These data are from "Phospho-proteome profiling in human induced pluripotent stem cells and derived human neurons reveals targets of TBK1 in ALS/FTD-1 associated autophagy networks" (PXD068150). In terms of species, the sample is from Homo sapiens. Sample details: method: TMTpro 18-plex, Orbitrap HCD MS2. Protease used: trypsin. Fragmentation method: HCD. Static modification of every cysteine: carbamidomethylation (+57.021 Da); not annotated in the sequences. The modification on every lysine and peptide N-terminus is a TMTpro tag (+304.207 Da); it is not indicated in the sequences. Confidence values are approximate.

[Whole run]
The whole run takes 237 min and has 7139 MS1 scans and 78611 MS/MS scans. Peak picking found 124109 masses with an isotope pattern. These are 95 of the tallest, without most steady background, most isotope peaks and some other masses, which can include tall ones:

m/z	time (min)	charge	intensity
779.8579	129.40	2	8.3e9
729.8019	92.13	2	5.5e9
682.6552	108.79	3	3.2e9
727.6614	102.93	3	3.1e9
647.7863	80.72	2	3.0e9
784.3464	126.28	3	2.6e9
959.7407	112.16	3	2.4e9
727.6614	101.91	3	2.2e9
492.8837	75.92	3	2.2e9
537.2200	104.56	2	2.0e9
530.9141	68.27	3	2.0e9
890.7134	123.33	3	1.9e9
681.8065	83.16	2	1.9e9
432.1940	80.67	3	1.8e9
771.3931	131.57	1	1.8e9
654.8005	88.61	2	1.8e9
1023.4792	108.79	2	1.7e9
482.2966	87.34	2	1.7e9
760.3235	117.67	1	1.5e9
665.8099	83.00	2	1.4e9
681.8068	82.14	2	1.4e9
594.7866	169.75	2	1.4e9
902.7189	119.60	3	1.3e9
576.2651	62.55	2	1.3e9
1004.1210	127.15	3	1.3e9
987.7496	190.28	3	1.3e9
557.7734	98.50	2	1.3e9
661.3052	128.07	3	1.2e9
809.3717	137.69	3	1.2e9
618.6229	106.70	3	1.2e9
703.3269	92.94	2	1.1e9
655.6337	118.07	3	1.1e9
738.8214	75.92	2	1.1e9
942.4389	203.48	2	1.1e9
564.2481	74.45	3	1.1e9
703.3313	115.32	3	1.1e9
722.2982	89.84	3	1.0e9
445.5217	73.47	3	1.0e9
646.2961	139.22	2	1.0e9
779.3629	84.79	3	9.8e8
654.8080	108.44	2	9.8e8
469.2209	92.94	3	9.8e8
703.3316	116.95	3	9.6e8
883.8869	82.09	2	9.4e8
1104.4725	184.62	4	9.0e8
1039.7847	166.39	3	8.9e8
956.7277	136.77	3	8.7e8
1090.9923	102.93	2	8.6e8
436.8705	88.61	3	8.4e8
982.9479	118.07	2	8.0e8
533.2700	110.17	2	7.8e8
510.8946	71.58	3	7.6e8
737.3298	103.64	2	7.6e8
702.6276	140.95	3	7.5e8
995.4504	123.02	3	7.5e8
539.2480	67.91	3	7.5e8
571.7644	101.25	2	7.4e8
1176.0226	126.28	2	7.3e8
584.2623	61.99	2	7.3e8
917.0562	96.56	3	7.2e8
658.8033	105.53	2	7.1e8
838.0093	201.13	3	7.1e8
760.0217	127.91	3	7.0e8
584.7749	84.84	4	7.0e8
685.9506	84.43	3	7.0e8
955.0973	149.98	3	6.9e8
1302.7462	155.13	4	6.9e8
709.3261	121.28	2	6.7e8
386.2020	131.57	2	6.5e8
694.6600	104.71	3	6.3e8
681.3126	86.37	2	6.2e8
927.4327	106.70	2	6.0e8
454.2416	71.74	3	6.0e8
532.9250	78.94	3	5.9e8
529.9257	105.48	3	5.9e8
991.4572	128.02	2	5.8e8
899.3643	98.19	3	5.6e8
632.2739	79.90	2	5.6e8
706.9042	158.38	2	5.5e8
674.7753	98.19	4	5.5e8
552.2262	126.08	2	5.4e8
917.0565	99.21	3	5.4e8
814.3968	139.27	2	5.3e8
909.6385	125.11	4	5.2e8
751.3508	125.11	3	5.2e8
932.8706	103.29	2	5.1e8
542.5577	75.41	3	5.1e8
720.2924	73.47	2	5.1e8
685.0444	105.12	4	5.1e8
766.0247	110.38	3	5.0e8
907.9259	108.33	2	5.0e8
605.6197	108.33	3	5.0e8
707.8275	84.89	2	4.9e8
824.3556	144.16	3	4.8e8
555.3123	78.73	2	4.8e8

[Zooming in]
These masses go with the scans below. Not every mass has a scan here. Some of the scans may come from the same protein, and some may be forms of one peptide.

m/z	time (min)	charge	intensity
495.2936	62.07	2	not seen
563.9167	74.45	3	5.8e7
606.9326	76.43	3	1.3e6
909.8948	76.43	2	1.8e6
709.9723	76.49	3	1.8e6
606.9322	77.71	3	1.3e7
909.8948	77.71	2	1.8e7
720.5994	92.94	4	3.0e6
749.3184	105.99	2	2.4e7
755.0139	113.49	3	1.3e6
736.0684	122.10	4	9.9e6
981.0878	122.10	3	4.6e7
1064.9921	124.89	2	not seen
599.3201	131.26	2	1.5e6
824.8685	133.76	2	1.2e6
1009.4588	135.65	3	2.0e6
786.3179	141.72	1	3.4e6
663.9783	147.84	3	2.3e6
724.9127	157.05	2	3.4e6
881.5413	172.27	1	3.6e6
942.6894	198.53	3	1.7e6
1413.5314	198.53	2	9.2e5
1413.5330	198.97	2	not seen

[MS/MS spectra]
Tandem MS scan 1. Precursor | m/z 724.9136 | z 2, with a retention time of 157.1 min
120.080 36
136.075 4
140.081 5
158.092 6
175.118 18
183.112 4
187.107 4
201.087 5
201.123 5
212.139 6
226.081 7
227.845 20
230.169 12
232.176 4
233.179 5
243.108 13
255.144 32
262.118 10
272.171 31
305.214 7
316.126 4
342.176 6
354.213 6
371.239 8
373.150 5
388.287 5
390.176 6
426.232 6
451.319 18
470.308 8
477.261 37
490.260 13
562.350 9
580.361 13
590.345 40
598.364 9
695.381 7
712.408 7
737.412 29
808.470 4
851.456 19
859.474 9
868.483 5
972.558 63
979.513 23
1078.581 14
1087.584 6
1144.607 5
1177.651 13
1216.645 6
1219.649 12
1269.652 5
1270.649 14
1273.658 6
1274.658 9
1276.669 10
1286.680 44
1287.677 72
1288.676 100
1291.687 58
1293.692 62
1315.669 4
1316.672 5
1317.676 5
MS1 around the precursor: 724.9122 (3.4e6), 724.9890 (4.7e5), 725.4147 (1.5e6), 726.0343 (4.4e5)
Ranking:
1) GDIFNQVVPR: 0.99
Protein: NAD-dependent protein deacetylase sirtuin-1 (SIRT1, Q96EB6)
Interpreted peaks:
  120.080 Imm-F
  158.092 y1-17
  175.118 y1
  243.108 NQ internal
  255.144 y2-17
  262.118 FN internal
  272.171 y2
  305.214 cleaved tag
  342.176 NQV internal
  354.213 y3-17
  371.239 y3
  390.176 FNQ internal
  470.308 y4
  477.261 b2
  562.350 a3
  590.345 b3
  598.364 y5
  695.381 y6-17
  712.408 y6
  737.412 b4
  851.456 b5
  859.474 y7
  972.558 y8
  979.513 b6
  1078.581 b7
  1087.584 y9
  1177.651 b8

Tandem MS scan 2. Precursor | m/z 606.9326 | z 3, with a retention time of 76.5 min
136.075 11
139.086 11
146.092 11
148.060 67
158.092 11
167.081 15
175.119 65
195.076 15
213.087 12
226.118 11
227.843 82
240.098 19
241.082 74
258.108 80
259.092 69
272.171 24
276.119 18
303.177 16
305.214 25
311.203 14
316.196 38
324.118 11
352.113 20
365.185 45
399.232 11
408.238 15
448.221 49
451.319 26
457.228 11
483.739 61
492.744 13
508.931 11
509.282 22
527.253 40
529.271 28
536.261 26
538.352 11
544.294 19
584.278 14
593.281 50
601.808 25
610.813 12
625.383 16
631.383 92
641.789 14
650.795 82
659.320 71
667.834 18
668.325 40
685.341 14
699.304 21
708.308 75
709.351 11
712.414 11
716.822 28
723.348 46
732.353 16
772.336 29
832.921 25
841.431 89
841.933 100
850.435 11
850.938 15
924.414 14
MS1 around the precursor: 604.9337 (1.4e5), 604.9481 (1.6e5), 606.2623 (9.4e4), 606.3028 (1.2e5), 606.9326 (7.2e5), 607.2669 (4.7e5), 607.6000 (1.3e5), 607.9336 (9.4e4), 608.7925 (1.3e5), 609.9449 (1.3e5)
Ranking:
1) SRT[Phospho]PSASNDDQQE: 0.70
2) S[Phospho]RTPSASNDDQQE: 0.30
Too few site-determining ions to place the modification firmly.
Protein: Small glutamine-rich tetratricopeptide repeat-containing protein alpha (SGTA, O43765)
Interpreted peaks (first sequence):
  148.060 y1
  258.108 y2-18
  259.092 y2-17
  276.119 y2
  305.214 cleaved tag
  316.196 b3-98(2+)
  365.185 b3(2+)
  408.238 b5-98(2+)
  448.221 b5-18(2+)
  457.228 b5(2+)
  483.739 b6-18(2+)
  492.744 b6(2+)
  527.253 b7-18(2+)
  536.261 b7(2+)
  544.294 b8-98(2+)
  584.278 b8-18(2+)
  593.281 b8(2+)
  601.808 b9-98(2+)
  631.383 b3-98
  641.789 b9-18(2+)
  650.795 b9(2+)
  659.320 b10-98(2+)
  699.304 b10-18(2+)
  708.308 b10(2+)
  723.348 b11-98(2+)
  772.336 b11(2+)

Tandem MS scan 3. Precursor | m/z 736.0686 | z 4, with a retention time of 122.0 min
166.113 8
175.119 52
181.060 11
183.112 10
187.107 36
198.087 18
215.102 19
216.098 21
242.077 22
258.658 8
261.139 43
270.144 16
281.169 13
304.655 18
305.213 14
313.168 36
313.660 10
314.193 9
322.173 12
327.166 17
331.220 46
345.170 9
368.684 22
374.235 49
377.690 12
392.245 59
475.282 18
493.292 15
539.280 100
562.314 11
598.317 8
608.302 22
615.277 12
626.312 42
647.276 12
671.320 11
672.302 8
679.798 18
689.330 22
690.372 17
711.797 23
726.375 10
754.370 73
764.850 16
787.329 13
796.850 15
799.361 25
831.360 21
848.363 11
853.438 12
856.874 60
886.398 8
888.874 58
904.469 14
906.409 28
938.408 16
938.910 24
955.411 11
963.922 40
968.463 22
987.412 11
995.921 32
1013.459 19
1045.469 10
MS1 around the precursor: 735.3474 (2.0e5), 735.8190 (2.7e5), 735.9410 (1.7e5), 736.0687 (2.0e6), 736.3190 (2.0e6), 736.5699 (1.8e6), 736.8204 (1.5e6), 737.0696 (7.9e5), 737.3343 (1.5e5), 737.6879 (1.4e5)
Ranking:
1) SM[Oxidation]SQVDVDS[Phospho]GIENM[Oxidation]EVDENDRR: 0.99
Protein: Ubiquitin conjugation factor E4 B (UBE4B, O95155)
Interpreted peaks:
  166.113 y2(2+)
  175.119 y1
  187.107 VD-28 internal
  198.087 SQ-18 internal
  215.102 VD internal
  216.098 SQ internal
  305.213 cleaved tag
  314.193 y2-17
  331.220 y2
  345.170 y5(2+)
  392.245 b1
  475.282 b2-64
  539.280 b2
  562.314 b3-64
  598.317 a3
  608.302 b3-18
  615.277 y10-64(2+)
  626.312 b3
  647.276 y10(2+)
  671.320 y5-18
  672.302 y5-17
  679.798 y11-64(2+)
  689.330 y5
  690.372 b4-64
  711.797 y11(2+)
  726.375 a4
  754.370 b4
  764.850 y13-64(2+)
  787.329 y6-17
  796.850 y13(2+)
  831.360 y14-98(2+)
  853.438 b5
  886.398 y7-17
  888.874 y15-98(2+)
  904.469 b6-64
  938.408 y16-98(2+)
  938.910 y16-98(2+)+i
  968.463 b6
  995.921 y17-98(2+)

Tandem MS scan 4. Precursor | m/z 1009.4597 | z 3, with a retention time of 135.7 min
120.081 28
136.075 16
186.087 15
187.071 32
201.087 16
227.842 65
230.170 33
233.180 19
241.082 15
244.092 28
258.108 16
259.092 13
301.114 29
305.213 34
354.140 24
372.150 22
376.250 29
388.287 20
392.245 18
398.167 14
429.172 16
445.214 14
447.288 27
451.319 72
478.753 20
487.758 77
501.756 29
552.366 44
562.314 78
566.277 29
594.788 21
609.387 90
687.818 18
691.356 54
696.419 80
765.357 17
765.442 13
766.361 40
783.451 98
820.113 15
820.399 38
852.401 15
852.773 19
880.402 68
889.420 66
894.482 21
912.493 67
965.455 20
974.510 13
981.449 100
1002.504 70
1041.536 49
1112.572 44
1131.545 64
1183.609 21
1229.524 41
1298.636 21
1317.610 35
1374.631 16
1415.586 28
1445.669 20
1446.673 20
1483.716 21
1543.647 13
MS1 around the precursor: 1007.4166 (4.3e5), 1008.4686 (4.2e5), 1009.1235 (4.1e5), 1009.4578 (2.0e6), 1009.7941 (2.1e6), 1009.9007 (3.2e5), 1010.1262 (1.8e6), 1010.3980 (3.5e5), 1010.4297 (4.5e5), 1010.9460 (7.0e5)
Ranking:
1) AADEES[Phospho]LEGEGAGGADAAEESSGTK: 0.99
Protein: Protein cramped-like (CRAMP1, Q96RY5)
Interpreted peaks:
  186.087 GAG internal
  187.071 AD internal
  201.087 AE internal
  241.082 EE-18 internal
  244.092 GEG internal
  258.108 EGA internal
  259.092 EE internal
  301.114 GGAD internal
  305.213 cleaved tag
  376.250 b1
  447.288 b2
  451.319 y1
  552.366 y2
  562.314 b3
  609.387 y3
  691.356 b4
  696.419 y4
  765.442 y5-18
  783.451 y5
  820.399 b5
  889.420 b6-98
  894.482 y6-18
  912.493 y6
  1002.504 b7-98
  1041.536 y7
  1112.572 y8
  1131.545 b8-98
  1183.609 y9
  1229.524 b8
  1298.636 y10
  1317.610 b10-98
  1374.631 b11-98
  1415.586 b10
  1445.669 b12-98
  1446.673 b12-98+i
  1483.716 y13
  1543.647 b12

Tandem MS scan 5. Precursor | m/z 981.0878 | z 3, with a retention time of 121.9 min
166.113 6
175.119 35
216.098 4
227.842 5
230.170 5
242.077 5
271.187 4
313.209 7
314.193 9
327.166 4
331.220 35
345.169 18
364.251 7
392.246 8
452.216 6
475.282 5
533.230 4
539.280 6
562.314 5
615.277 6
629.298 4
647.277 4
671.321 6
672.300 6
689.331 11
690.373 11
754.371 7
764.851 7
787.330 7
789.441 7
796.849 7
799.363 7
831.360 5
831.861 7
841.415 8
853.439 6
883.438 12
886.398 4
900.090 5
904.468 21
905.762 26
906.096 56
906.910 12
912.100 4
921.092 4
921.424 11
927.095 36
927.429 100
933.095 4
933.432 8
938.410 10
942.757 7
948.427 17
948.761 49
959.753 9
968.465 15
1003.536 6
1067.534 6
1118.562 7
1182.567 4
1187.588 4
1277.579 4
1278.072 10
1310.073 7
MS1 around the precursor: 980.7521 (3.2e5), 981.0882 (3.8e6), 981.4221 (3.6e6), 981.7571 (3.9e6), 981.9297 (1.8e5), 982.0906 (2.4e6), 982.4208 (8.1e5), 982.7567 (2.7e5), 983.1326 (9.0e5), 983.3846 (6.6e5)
The same neutral mass as scan 3, in a different charge state and at about the same time. Recurring here: that scan's b6, y1, y2, y2(2+), y5, y5(2+), y10(2+) and y13(2+).
Ranking:
1) SM[Oxidation]SQVDVDS[Phospho]GIENM[Oxidation]EVDENDRR: 0.99
Protein: Ubiquitin conjugation factor E4 B (UBE4B, O95155)
Interpreted peaks:
  166.113 y2(2+)
  175.119 y1
  313.209 y2-18
  314.193 y2-17
  331.220 y2
  345.169 y5(2+)
  364.251 a1
  392.246 b1
  452.216 y7(2+)
  475.282 b2-64
  539.280 b2
  562.314 b3-64
  615.277 y10-64(2+)
  647.277 y10(2+)
  671.321 y5-18
  672.300 y5-17
  689.331 y5
  690.373 b4-64
  754.371 b4
  764.851 y13-64(2+)
  787.330 y6-17
  789.441 b5-64
  796.849 y13(2+)
  831.360 y14-98(2+)
  831.861 y14-98(2+)+i
  853.439 b5
  886.398 y7-17
  904.468 b6-64
  938.410 y16-98(2+)
  948.427 p-98(3+)
  948.761 p-98(3+)+i
  959.753 p-64(3+)
  968.465 b6
  1003.536 b7-64
  1067.534 b7
  1118.562 b8-64
  1182.567 b8

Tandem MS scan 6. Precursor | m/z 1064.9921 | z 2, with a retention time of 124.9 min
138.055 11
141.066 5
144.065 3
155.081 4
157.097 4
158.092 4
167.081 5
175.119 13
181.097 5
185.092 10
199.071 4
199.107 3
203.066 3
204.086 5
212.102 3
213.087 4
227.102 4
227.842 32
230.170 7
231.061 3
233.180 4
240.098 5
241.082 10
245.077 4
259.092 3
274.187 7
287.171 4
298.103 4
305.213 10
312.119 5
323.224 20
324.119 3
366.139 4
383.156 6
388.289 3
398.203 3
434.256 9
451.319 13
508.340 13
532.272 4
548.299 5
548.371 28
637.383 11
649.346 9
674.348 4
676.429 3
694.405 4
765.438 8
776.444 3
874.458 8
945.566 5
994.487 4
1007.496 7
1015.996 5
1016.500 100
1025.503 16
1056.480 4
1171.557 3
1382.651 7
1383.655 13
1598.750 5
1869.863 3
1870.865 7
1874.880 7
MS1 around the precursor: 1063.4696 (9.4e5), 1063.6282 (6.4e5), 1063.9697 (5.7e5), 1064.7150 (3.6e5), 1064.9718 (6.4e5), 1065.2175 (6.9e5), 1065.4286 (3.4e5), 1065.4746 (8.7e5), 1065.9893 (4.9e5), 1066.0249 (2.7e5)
Ranking:
1) ENTPS[Phospho]EANLQEEEVR: 0.98
Protein: RNA-binding protein with multiple splicing (RBPMS, Q93062)
Interpreted peaks:
  158.092 y1-17
  175.119 y1
  274.187 y2
  305.213 cleaved tag
  434.256 b1
  532.272 y4
  548.299 b2
  649.346 b3
  1015.996 p-98(2+)
  1016.500 y8
  1056.480 p-17(2+)
  1382.651 y12-98

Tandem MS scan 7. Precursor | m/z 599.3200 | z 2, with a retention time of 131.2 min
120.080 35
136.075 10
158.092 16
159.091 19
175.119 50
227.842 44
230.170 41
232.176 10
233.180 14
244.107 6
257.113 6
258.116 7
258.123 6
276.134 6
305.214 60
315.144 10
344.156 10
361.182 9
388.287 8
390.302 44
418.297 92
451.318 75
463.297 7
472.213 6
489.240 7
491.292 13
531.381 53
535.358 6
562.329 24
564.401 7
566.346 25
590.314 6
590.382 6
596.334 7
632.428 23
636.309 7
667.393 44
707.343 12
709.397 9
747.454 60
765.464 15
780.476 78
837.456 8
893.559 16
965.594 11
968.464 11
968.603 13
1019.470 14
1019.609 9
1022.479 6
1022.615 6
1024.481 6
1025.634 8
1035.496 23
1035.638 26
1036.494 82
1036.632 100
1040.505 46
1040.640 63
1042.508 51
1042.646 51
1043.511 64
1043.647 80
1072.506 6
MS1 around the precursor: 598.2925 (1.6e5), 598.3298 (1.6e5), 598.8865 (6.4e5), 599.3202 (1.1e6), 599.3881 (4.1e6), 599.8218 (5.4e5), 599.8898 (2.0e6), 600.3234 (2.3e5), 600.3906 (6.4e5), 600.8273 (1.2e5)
Ranking:
1) WAFQGER: 0.90
Protein: Mevalonate kinase (MVK, Q03426)
Interpreted peaks:
  120.080 Imm-F
  158.092 y1-17
  159.091 Imm-W
  175.119 y1
  305.214 cleaved tag
  344.156 y3-17
  361.182 y3
  463.297 a1
  472.213 y4-17
  489.240 y4
  491.292 b1
  562.329 b2
  590.314 p-18(2+)
  636.309 y5
  707.343 y6
  709.397 b3
  837.456 b4

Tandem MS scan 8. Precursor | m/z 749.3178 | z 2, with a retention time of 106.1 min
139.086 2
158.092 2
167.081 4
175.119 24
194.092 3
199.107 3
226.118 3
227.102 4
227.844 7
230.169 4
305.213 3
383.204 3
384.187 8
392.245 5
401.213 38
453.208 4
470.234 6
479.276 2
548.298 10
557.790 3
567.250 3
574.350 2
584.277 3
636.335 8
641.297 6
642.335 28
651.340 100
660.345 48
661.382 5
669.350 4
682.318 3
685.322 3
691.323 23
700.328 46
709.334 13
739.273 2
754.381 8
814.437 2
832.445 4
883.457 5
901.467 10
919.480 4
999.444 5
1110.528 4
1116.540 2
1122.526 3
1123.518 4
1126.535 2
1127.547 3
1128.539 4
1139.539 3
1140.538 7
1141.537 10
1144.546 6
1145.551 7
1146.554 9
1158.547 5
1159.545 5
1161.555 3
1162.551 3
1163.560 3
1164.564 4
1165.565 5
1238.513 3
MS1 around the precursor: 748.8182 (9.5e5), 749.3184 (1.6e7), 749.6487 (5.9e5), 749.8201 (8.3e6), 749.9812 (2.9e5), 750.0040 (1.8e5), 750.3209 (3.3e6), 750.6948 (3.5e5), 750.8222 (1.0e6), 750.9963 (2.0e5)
Ranking:
1) SSS[Phospho]LGNS[Phospho]PER: 0.95
Protein: Alpha-tubulin N-acetyltransferase 1 (ATAT1, Q5SQI0)
Interpreted peaks:
  158.092 y1-17
  175.119 y1
  305.213 cleaved tag
  383.204 y3-18
  384.187 y3-17
  392.245 b1
  401.213 y3
  470.234 y4-98
  479.276 b2
  548.298 b3-98
  584.277 y5-98
  641.297 y6-98
  661.382 b4-98
  700.328 p-98(2+)
  739.273 y6
  754.381 y7-98
  832.445 b6-98
  999.444 b7-98

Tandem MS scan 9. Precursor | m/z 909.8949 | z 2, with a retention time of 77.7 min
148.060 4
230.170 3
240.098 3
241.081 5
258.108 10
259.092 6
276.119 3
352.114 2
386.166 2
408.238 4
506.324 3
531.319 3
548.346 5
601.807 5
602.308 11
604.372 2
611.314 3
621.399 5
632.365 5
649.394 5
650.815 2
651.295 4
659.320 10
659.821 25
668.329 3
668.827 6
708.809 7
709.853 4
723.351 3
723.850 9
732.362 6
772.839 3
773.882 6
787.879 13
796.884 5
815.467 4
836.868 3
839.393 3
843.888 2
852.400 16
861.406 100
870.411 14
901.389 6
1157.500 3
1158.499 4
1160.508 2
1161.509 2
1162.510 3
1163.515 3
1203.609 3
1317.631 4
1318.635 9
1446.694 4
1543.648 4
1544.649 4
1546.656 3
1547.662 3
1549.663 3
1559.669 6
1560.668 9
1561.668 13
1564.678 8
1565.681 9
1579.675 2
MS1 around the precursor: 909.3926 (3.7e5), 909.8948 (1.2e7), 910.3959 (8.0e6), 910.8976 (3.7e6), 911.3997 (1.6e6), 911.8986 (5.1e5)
Ranking:
1) SRTPS[Phospho]ASNDDQQE: 0.90
2) SRTPSAS[Phospho]NDDQQE: 0.05
Too few site-determining ions to place the modification firmly.
Protein: Small glutamine-rich tetratricopeptide repeat-containing protein alpha (SGTA, O43765)
Interpreted peaks (first sequence):
  148.060 y1
  258.108 y2-18
  259.092 y2-17
  276.119 y2
  386.166 y3-18
  531.319 b2-17
  548.346 b2
  601.807 b9-98(2+)
  621.399 a3
  632.365 b3-17
  649.394 b3
  659.320 b10-98(2+)
  723.351 b11-98(2+)
  815.467 b5-98
  1317.631 b10-98

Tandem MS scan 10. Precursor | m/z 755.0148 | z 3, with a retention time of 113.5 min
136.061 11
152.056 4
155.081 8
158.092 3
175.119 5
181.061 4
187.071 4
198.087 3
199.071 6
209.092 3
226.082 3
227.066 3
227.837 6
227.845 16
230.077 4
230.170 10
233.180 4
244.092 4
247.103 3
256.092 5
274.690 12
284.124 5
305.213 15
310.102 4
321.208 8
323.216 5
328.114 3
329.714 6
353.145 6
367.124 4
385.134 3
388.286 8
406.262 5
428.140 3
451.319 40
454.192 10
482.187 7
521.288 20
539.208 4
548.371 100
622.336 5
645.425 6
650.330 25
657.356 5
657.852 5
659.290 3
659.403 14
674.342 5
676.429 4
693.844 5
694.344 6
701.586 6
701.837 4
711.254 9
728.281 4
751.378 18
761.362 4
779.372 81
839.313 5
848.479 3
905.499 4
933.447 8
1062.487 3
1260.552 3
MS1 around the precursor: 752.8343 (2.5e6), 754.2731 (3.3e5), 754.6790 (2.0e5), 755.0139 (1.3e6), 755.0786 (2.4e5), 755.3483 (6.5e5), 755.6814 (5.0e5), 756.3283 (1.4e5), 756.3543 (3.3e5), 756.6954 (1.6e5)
Ranking:
1) TDEEPGES[Phospho]EGGDQPK: 0.99
Protein: Transmembrane protein 169 (TMEM169, Q96HH4)
Interpreted peaks:
  155.081 PG internal
  187.071 GE internal
  230.077 GGD internal
  244.092 DQ internal
  274.690 y2(2+)
  284.124 EPG internal
  305.213 cleaved tag
  406.262 b1
  451.319 y1
  521.288 b2
  548.371 y2
  622.336 a3
  650.330 b3
  659.403 y3-17
  676.429 y3
  693.844 y11-98(2+)
  694.344 y11-98(2+)+i
  751.378 a4
  761.362 b4-18
  779.372 b4
  848.479 y5
  905.499 y6
  933.447 b6
  1062.487 b7
  1260.552 b9-98

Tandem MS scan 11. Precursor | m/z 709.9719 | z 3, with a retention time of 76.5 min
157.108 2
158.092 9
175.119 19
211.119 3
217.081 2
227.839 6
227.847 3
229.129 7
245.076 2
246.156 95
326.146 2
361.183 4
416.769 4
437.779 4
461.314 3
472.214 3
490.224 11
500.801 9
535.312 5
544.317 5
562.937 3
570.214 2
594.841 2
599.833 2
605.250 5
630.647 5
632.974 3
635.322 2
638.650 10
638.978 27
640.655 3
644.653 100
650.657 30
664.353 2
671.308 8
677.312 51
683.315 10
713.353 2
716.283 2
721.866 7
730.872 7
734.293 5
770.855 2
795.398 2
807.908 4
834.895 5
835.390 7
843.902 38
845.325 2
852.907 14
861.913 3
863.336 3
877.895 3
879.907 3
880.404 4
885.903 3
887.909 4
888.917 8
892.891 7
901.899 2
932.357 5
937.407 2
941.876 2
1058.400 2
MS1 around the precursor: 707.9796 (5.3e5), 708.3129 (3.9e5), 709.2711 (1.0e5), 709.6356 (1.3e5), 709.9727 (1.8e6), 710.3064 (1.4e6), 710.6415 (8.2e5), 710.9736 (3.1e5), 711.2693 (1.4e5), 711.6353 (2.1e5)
Ranking:
1) RASVRGS[Phospho]S[Phospho]EEDEDAR: 0.95
Protein: LEM domain-containing protein 2 (LEMD2, Q8NC56)
Interpreted peaks:
  157.108 y1-18
  158.092 y1-17
  175.119 y1
  217.081 ED-28 internal
  229.129 y2-17
  245.076 ED internal
  246.156 y2
  361.183 y3
  437.779 b5(2+)
  461.314 b1
  472.214 y4-18
  490.224 y4
  500.801 b7-98(2+)
  605.250 y5
  677.312 p-98(3+)
  716.283 y6-18
  734.293 y6
  770.855 b11-98(2+)
  845.325 y7-18
  863.336 y7
  892.891 b13-98(2+)
  932.357 y8-98
  941.876 b13(2+)

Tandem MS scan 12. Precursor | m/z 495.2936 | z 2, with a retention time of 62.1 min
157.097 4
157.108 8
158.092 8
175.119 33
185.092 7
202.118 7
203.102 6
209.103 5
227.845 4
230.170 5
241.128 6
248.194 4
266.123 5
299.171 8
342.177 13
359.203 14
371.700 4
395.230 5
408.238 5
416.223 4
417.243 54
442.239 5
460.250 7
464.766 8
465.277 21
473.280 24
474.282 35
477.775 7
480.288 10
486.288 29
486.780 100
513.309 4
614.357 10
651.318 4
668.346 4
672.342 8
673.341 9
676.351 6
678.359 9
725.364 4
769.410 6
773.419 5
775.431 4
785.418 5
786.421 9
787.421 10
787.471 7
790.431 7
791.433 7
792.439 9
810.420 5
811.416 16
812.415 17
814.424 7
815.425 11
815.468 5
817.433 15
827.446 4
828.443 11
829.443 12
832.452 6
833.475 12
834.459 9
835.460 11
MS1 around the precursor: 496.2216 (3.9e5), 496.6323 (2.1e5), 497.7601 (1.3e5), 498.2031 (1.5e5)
Ranking: no reliable match

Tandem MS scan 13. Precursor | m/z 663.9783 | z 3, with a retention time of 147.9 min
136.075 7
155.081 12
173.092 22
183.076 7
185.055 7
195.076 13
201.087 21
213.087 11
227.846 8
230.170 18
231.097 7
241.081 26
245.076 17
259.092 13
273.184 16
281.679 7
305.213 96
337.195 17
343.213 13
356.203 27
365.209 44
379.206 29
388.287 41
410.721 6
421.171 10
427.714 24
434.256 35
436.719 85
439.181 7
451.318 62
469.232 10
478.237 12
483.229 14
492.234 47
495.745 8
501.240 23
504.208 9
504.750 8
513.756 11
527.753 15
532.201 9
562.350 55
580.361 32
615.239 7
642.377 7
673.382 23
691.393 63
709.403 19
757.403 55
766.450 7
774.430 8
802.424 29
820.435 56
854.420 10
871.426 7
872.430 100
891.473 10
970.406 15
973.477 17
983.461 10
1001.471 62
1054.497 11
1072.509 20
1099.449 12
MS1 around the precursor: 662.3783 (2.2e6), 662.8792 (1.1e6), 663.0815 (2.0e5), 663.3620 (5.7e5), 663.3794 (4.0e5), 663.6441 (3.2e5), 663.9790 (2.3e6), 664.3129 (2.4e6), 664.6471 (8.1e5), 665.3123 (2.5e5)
Ranking: unidentified

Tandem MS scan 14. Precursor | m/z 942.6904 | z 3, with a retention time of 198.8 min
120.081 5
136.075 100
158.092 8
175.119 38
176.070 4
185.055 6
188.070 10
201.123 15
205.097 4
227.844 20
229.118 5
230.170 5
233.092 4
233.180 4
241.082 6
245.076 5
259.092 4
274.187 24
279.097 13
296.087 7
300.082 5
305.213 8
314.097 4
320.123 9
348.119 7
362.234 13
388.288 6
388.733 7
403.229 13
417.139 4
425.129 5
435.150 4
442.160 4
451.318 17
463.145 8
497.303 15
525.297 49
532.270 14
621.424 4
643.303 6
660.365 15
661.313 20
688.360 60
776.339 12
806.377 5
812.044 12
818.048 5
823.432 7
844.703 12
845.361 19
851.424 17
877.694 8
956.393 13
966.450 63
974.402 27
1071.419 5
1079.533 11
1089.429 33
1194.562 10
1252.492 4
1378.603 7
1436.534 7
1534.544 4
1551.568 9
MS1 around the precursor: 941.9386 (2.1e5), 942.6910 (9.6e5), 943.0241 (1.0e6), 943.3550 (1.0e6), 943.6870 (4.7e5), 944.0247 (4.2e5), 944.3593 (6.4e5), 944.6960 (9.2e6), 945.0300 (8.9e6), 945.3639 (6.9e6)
Ranking:
1) GYYYDLDDS[Phospho]YDES[Phospho]DEEEVR: 0.95
Protein: Genetic suppressor element 1 (GSE1, Q14687)
Interpreted peaks:
  136.075 Imm-Y
  158.092 y1-17
  175.119 y1
  201.123 DL-28 internal
  229.118 DL internal
  241.082 EE-18 internal
  245.076 DE internal
  259.092 EE internal
  274.187 y2
  279.097 YD internal
  305.213 cleaved tag
  362.234 b1
  403.229 y3
  442.160 YYD internal
  497.303 a2
  525.297 b2
  532.270 y4
  643.303 y5-18
  660.365 a3
  661.313 y5
  688.360 b3
  776.339 y6
  823.432 a4
  845.361 y7-98
  851.424 b4
  966.450 b5
  974.402 y8-98
  1079.533 b6
  1089.429 y9-98
  1194.562 b7
  1252.492 y10-98
  1378.603 b9-98

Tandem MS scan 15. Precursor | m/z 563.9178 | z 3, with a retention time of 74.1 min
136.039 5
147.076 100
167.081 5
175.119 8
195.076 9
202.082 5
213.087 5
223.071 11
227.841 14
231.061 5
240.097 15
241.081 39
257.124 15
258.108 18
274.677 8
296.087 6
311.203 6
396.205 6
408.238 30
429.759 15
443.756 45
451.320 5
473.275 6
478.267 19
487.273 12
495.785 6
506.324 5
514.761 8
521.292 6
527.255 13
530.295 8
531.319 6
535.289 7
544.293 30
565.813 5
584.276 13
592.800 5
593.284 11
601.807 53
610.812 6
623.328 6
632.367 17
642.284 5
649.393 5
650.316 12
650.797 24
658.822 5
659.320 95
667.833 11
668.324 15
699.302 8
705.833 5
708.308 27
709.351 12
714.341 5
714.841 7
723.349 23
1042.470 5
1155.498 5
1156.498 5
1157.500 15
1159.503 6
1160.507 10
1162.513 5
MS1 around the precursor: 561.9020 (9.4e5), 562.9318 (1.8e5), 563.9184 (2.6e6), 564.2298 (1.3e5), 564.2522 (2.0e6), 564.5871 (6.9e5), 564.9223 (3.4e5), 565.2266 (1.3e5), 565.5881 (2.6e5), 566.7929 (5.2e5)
Ranking:
1) SRTPS[Phospho]ASNDDQQ: 0.99
Protein: Small glutamine-rich tetratricopeptide repeat-containing protein alpha (SGTA, O43765)
Interpreted peaks:
  147.076 y1
  202.082 SN internal
  231.061 DD internal
  257.124 y2-18
  258.108 y2-17
  274.677 b2(2+)
  408.238 b5-98(2+)
  443.756 b6-98(2+)
  487.273 b7-98(2+)
  527.255 b7-18(2+)
  531.319 b2-17
  544.293 b8-98(2+)
  584.276 b8-18(2+)
  593.284 b8(2+)
  601.807 b9-98(2+)
  632.367 b3-17
  642.284 b9-17(2+)
  649.393 b3
  650.797 b9(2+)
  659.320 b10-98(2+)
  699.302 b10-18(2+)
  708.308 b10(2+)
  723.349 b11-98(2+)

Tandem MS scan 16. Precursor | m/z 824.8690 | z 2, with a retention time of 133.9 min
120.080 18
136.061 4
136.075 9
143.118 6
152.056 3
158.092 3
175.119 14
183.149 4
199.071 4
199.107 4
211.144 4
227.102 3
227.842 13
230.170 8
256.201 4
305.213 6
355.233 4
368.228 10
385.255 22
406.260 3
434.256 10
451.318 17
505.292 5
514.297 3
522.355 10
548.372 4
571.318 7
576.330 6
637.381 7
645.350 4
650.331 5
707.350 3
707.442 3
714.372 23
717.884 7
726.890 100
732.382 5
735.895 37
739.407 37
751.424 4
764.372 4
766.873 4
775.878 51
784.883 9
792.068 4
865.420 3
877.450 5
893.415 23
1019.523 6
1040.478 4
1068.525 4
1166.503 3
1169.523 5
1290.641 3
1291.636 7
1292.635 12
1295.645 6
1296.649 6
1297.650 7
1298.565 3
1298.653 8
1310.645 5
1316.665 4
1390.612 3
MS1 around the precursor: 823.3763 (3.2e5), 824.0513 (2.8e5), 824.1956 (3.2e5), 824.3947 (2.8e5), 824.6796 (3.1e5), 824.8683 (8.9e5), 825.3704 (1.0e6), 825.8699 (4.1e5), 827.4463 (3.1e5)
Ranking:
1) EAAS[Phospho]S[Phospho]PAGEPLR: 0.99
Protein: NAD-dependent protein deacetylase sirtuin-1 (SIRT1, Q96EB6)
Interpreted peaks:
  158.092 y1-17
  175.119 y1
  305.213 cleaved tag
  368.228 y3-17
  385.255 y3
  406.260 a1
  434.256 b1
  505.292 b2
  514.297 y4
  571.318 y5
  576.330 b3
  645.350 b4-98
  739.407 y7
  775.878 p-98(2+)
  1166.503 b9-98

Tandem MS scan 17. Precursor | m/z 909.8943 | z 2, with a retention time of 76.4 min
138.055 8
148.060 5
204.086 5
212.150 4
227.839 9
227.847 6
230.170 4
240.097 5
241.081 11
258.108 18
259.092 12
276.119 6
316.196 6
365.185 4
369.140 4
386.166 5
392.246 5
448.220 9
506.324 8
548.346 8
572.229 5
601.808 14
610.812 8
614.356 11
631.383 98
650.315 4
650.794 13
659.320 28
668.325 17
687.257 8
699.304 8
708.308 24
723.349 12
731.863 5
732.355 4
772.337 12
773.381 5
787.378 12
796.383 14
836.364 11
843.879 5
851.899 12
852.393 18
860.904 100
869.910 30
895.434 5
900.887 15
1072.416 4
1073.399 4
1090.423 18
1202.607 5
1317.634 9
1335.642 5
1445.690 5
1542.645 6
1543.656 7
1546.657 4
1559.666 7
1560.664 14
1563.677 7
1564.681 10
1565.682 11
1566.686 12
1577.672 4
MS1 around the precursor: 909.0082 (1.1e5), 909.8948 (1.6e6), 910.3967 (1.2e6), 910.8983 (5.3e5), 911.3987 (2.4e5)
The same precursor as scan 9. A modification may sit on another residue here, which would move the fragments between the two sites. The peaks in common include that scan's b2, y1 and y2.
Ranking:
1) SRT[Phospho]PSASNDDQQE: 0.95
Protein: Small glutamine-rich tetratricopeptide repeat-containing protein alpha (SGTA, O43765)
Interpreted peaks:
  148.060 y1
  258.108 y2-18
  259.092 y2-17
  276.119 y2
  386.166 y3-18
  392.246 b1
  548.346 b2
  572.229 PSASND internal
  601.808 b9-98(2+)
  631.383 b3-98
  650.794 b9(2+)
  659.320 b10-98(2+)
  699.304 b10-18(2+)
  708.308 b10(2+)
  723.349 b11-98(2+)
  772.337 b11(2+)
  787.378 b12-98(2+)
  836.364 b12(2+)
  860.904 p-98(2+)
  895.434 b5-18
  900.887 p-18(2+)
  1072.416 y10-18
  1073.399 y10-17
  1090.423 y10
  1202.607 b9-98
  1317.634 b10-98
  1445.690 b11-98
  1543.656 b11

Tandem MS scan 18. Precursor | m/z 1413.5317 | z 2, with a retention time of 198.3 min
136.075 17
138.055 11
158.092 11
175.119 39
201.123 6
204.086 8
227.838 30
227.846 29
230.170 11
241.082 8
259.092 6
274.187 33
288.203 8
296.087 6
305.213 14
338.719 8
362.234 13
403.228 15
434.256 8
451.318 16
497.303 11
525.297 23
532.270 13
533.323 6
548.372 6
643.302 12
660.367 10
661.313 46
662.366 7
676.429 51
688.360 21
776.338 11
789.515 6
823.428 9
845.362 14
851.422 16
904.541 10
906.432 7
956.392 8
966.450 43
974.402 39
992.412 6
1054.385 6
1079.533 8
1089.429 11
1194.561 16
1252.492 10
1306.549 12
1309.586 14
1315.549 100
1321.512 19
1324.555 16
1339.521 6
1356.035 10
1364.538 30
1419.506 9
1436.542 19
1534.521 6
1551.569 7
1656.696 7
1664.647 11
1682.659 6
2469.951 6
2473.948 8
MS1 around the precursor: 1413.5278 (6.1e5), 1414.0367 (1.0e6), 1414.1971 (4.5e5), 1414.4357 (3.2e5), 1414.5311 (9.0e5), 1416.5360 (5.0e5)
Same neutral mass as scan 14, in a different charge state. Shared peaks include scan 14's b6, b7, y1, y2, y3, y4, y5 and y6.
Ranking:
1) GYYYDLDDS[Phospho]YDES[Phospho]DEEEVR: 0.99
Protein: Genetic suppressor element 1 (GSE1, Q14687)
Interpreted peaks:
  136.075 Imm-Y
  158.092 y1-17
  175.119 y1
  241.082 EE-18 internal
  259.092 EE internal
  274.187 y2
  305.213 cleaved tag
  362.234 b1
  403.228 y3
  497.303 a2
  525.297 b2
  532.270 y4
  643.302 y5-18
  660.367 a3
  661.313 y5
  688.360 b3
  776.338 y6
  823.428 a4
  845.362 y7-98
  851.422 b4
  966.450 b5
  974.402 y8-98
  1079.533 b6
  1089.429 y9-98
  1194.561 b7
  1252.492 y10-98
  1309.586 b8
  1364.538 p-98(2+)
  1534.521 y12-98
  1656.696 b11-98

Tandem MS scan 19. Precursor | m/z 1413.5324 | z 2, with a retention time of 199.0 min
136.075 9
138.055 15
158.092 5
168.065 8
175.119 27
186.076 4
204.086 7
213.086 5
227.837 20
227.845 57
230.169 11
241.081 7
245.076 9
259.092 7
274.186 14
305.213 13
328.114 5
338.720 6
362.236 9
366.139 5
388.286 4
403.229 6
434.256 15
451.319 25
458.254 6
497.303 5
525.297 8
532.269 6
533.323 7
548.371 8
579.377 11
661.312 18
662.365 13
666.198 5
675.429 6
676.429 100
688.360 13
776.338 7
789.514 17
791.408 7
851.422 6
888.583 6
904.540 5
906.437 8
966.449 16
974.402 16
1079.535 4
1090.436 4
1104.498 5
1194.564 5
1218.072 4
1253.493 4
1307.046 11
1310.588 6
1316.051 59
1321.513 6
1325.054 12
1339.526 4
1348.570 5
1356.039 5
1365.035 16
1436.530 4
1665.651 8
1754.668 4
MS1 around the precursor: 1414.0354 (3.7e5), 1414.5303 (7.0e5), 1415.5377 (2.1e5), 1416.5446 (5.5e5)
The same neutral mass as scan 14, in a different charge state and at about the same time. The peaks in common include that scan's b6, b7, y1, y2, y3, y4, y5 and y6.
Ranking:
1) GYYYDLDDS[Phospho]YDES[Phospho]DEEEVR: 0.85
2) GYYYDLDDSY[Phospho]DES[Phospho]DEEEVR: 0.10
Too few site-determining ions to place the modification firmly.
Protein: Genetic suppressor element 1 (GSE1, Q14687)
Interpreted peaks (first sequence):
  136.075 Imm-Y
  158.092 y1-17
  175.119 y1
  274.186 y2
  305.213 cleaved tag
  362.236 b1
  403.229 y3
  497.303 a2
  525.297 b2
  532.269 y4
  661.312 y5
  688.360 b3
  776.338 y6
  851.422 b4
  966.449 b5
  974.402 y8-98
  1079.535 b6
  1194.564 b7
  1754.668 b11

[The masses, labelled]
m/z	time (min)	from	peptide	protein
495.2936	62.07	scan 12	no label	-
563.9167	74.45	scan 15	SRTPS[Phospho]ASNDDQQ	SGTA
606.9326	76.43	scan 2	SRT[Phospho]PSASNDDQQE (site uncertain)	SGTA
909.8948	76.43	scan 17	SRT[Phospho]PSASNDDQQE	SGTA
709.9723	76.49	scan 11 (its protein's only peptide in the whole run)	RASVRGS[Phospho]S[Phospho]EEDEDAR	LEMD2 (rests on one peptide)
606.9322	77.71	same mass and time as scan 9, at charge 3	SRTPS[Phospho]ASNDDQQE (site uncertain)	SGTA
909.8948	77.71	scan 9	SRTPS[Phospho]ASNDDQQE (site uncertain)	SGTA
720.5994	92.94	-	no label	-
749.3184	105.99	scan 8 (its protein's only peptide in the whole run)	SSS[Phospho]LGNS[Phospho]PER	ATAT1 (rests on one peptide)
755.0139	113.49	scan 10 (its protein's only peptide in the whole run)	TDEEPGES[Phospho]EGGDQPK	TMEM169 (rests on one peptide)
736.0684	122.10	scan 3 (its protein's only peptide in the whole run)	SM[Oxidation]SQVDVDS[Phospho]GIENM[Oxidation]EVDENDRR	UBE4B (rests on one peptide)
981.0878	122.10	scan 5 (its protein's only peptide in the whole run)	SM[Oxidation]SQVDVDS[Phospho]GIENM[Oxidation]EVDENDRR	UBE4B (rests on one peptide)
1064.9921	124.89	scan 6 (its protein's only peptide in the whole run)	ENTPS[Phospho]EANLQEEEVR	RBPMS (rests on one peptide)
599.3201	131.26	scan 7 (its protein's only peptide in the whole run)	WAFQGER	MVK (rests on one peptide)
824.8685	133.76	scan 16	EAAS[Phospho]S[Phospho]PAGEPLR	SIRT1
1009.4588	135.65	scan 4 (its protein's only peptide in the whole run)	AADEES[Phospho]LEGEGAGGADAAEESSGTK	CRAMP1 (rests on one peptide)
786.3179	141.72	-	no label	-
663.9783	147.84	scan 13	no label	-
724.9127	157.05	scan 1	GDIFNQVVPR	SIRT1
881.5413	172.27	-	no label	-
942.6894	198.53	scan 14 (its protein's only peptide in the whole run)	GYYYDLDDS[Phospho]YDES[Phospho]DEEEVR	GSE1 (rests on one peptide)
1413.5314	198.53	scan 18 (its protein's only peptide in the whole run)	GYYYDLDDS[Phospho]YDES[Phospho]DEEEVR	GSE1 (rests on one peptide)
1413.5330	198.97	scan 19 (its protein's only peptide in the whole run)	GYYYDLDDS[Phospho]YDES[Phospho]DEEEVR (site uncertain)	GSE1 (rests on one peptide)

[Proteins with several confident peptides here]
- Scans 1 and 16: 2 peptides of NAD-dependent protein deacetylase sirtuin-1 (SIRT1, Q96EB6). These scans cover residues 23-34 and 385-394 of its 747 residues.
- Scans 2, 9, 15 and 17: 2 peptides of Small glutamine-rich tetratricopeptide repeat-containing protein alpha (SGTA, O43765). These scans cover residues 301-313 of its 313 residues.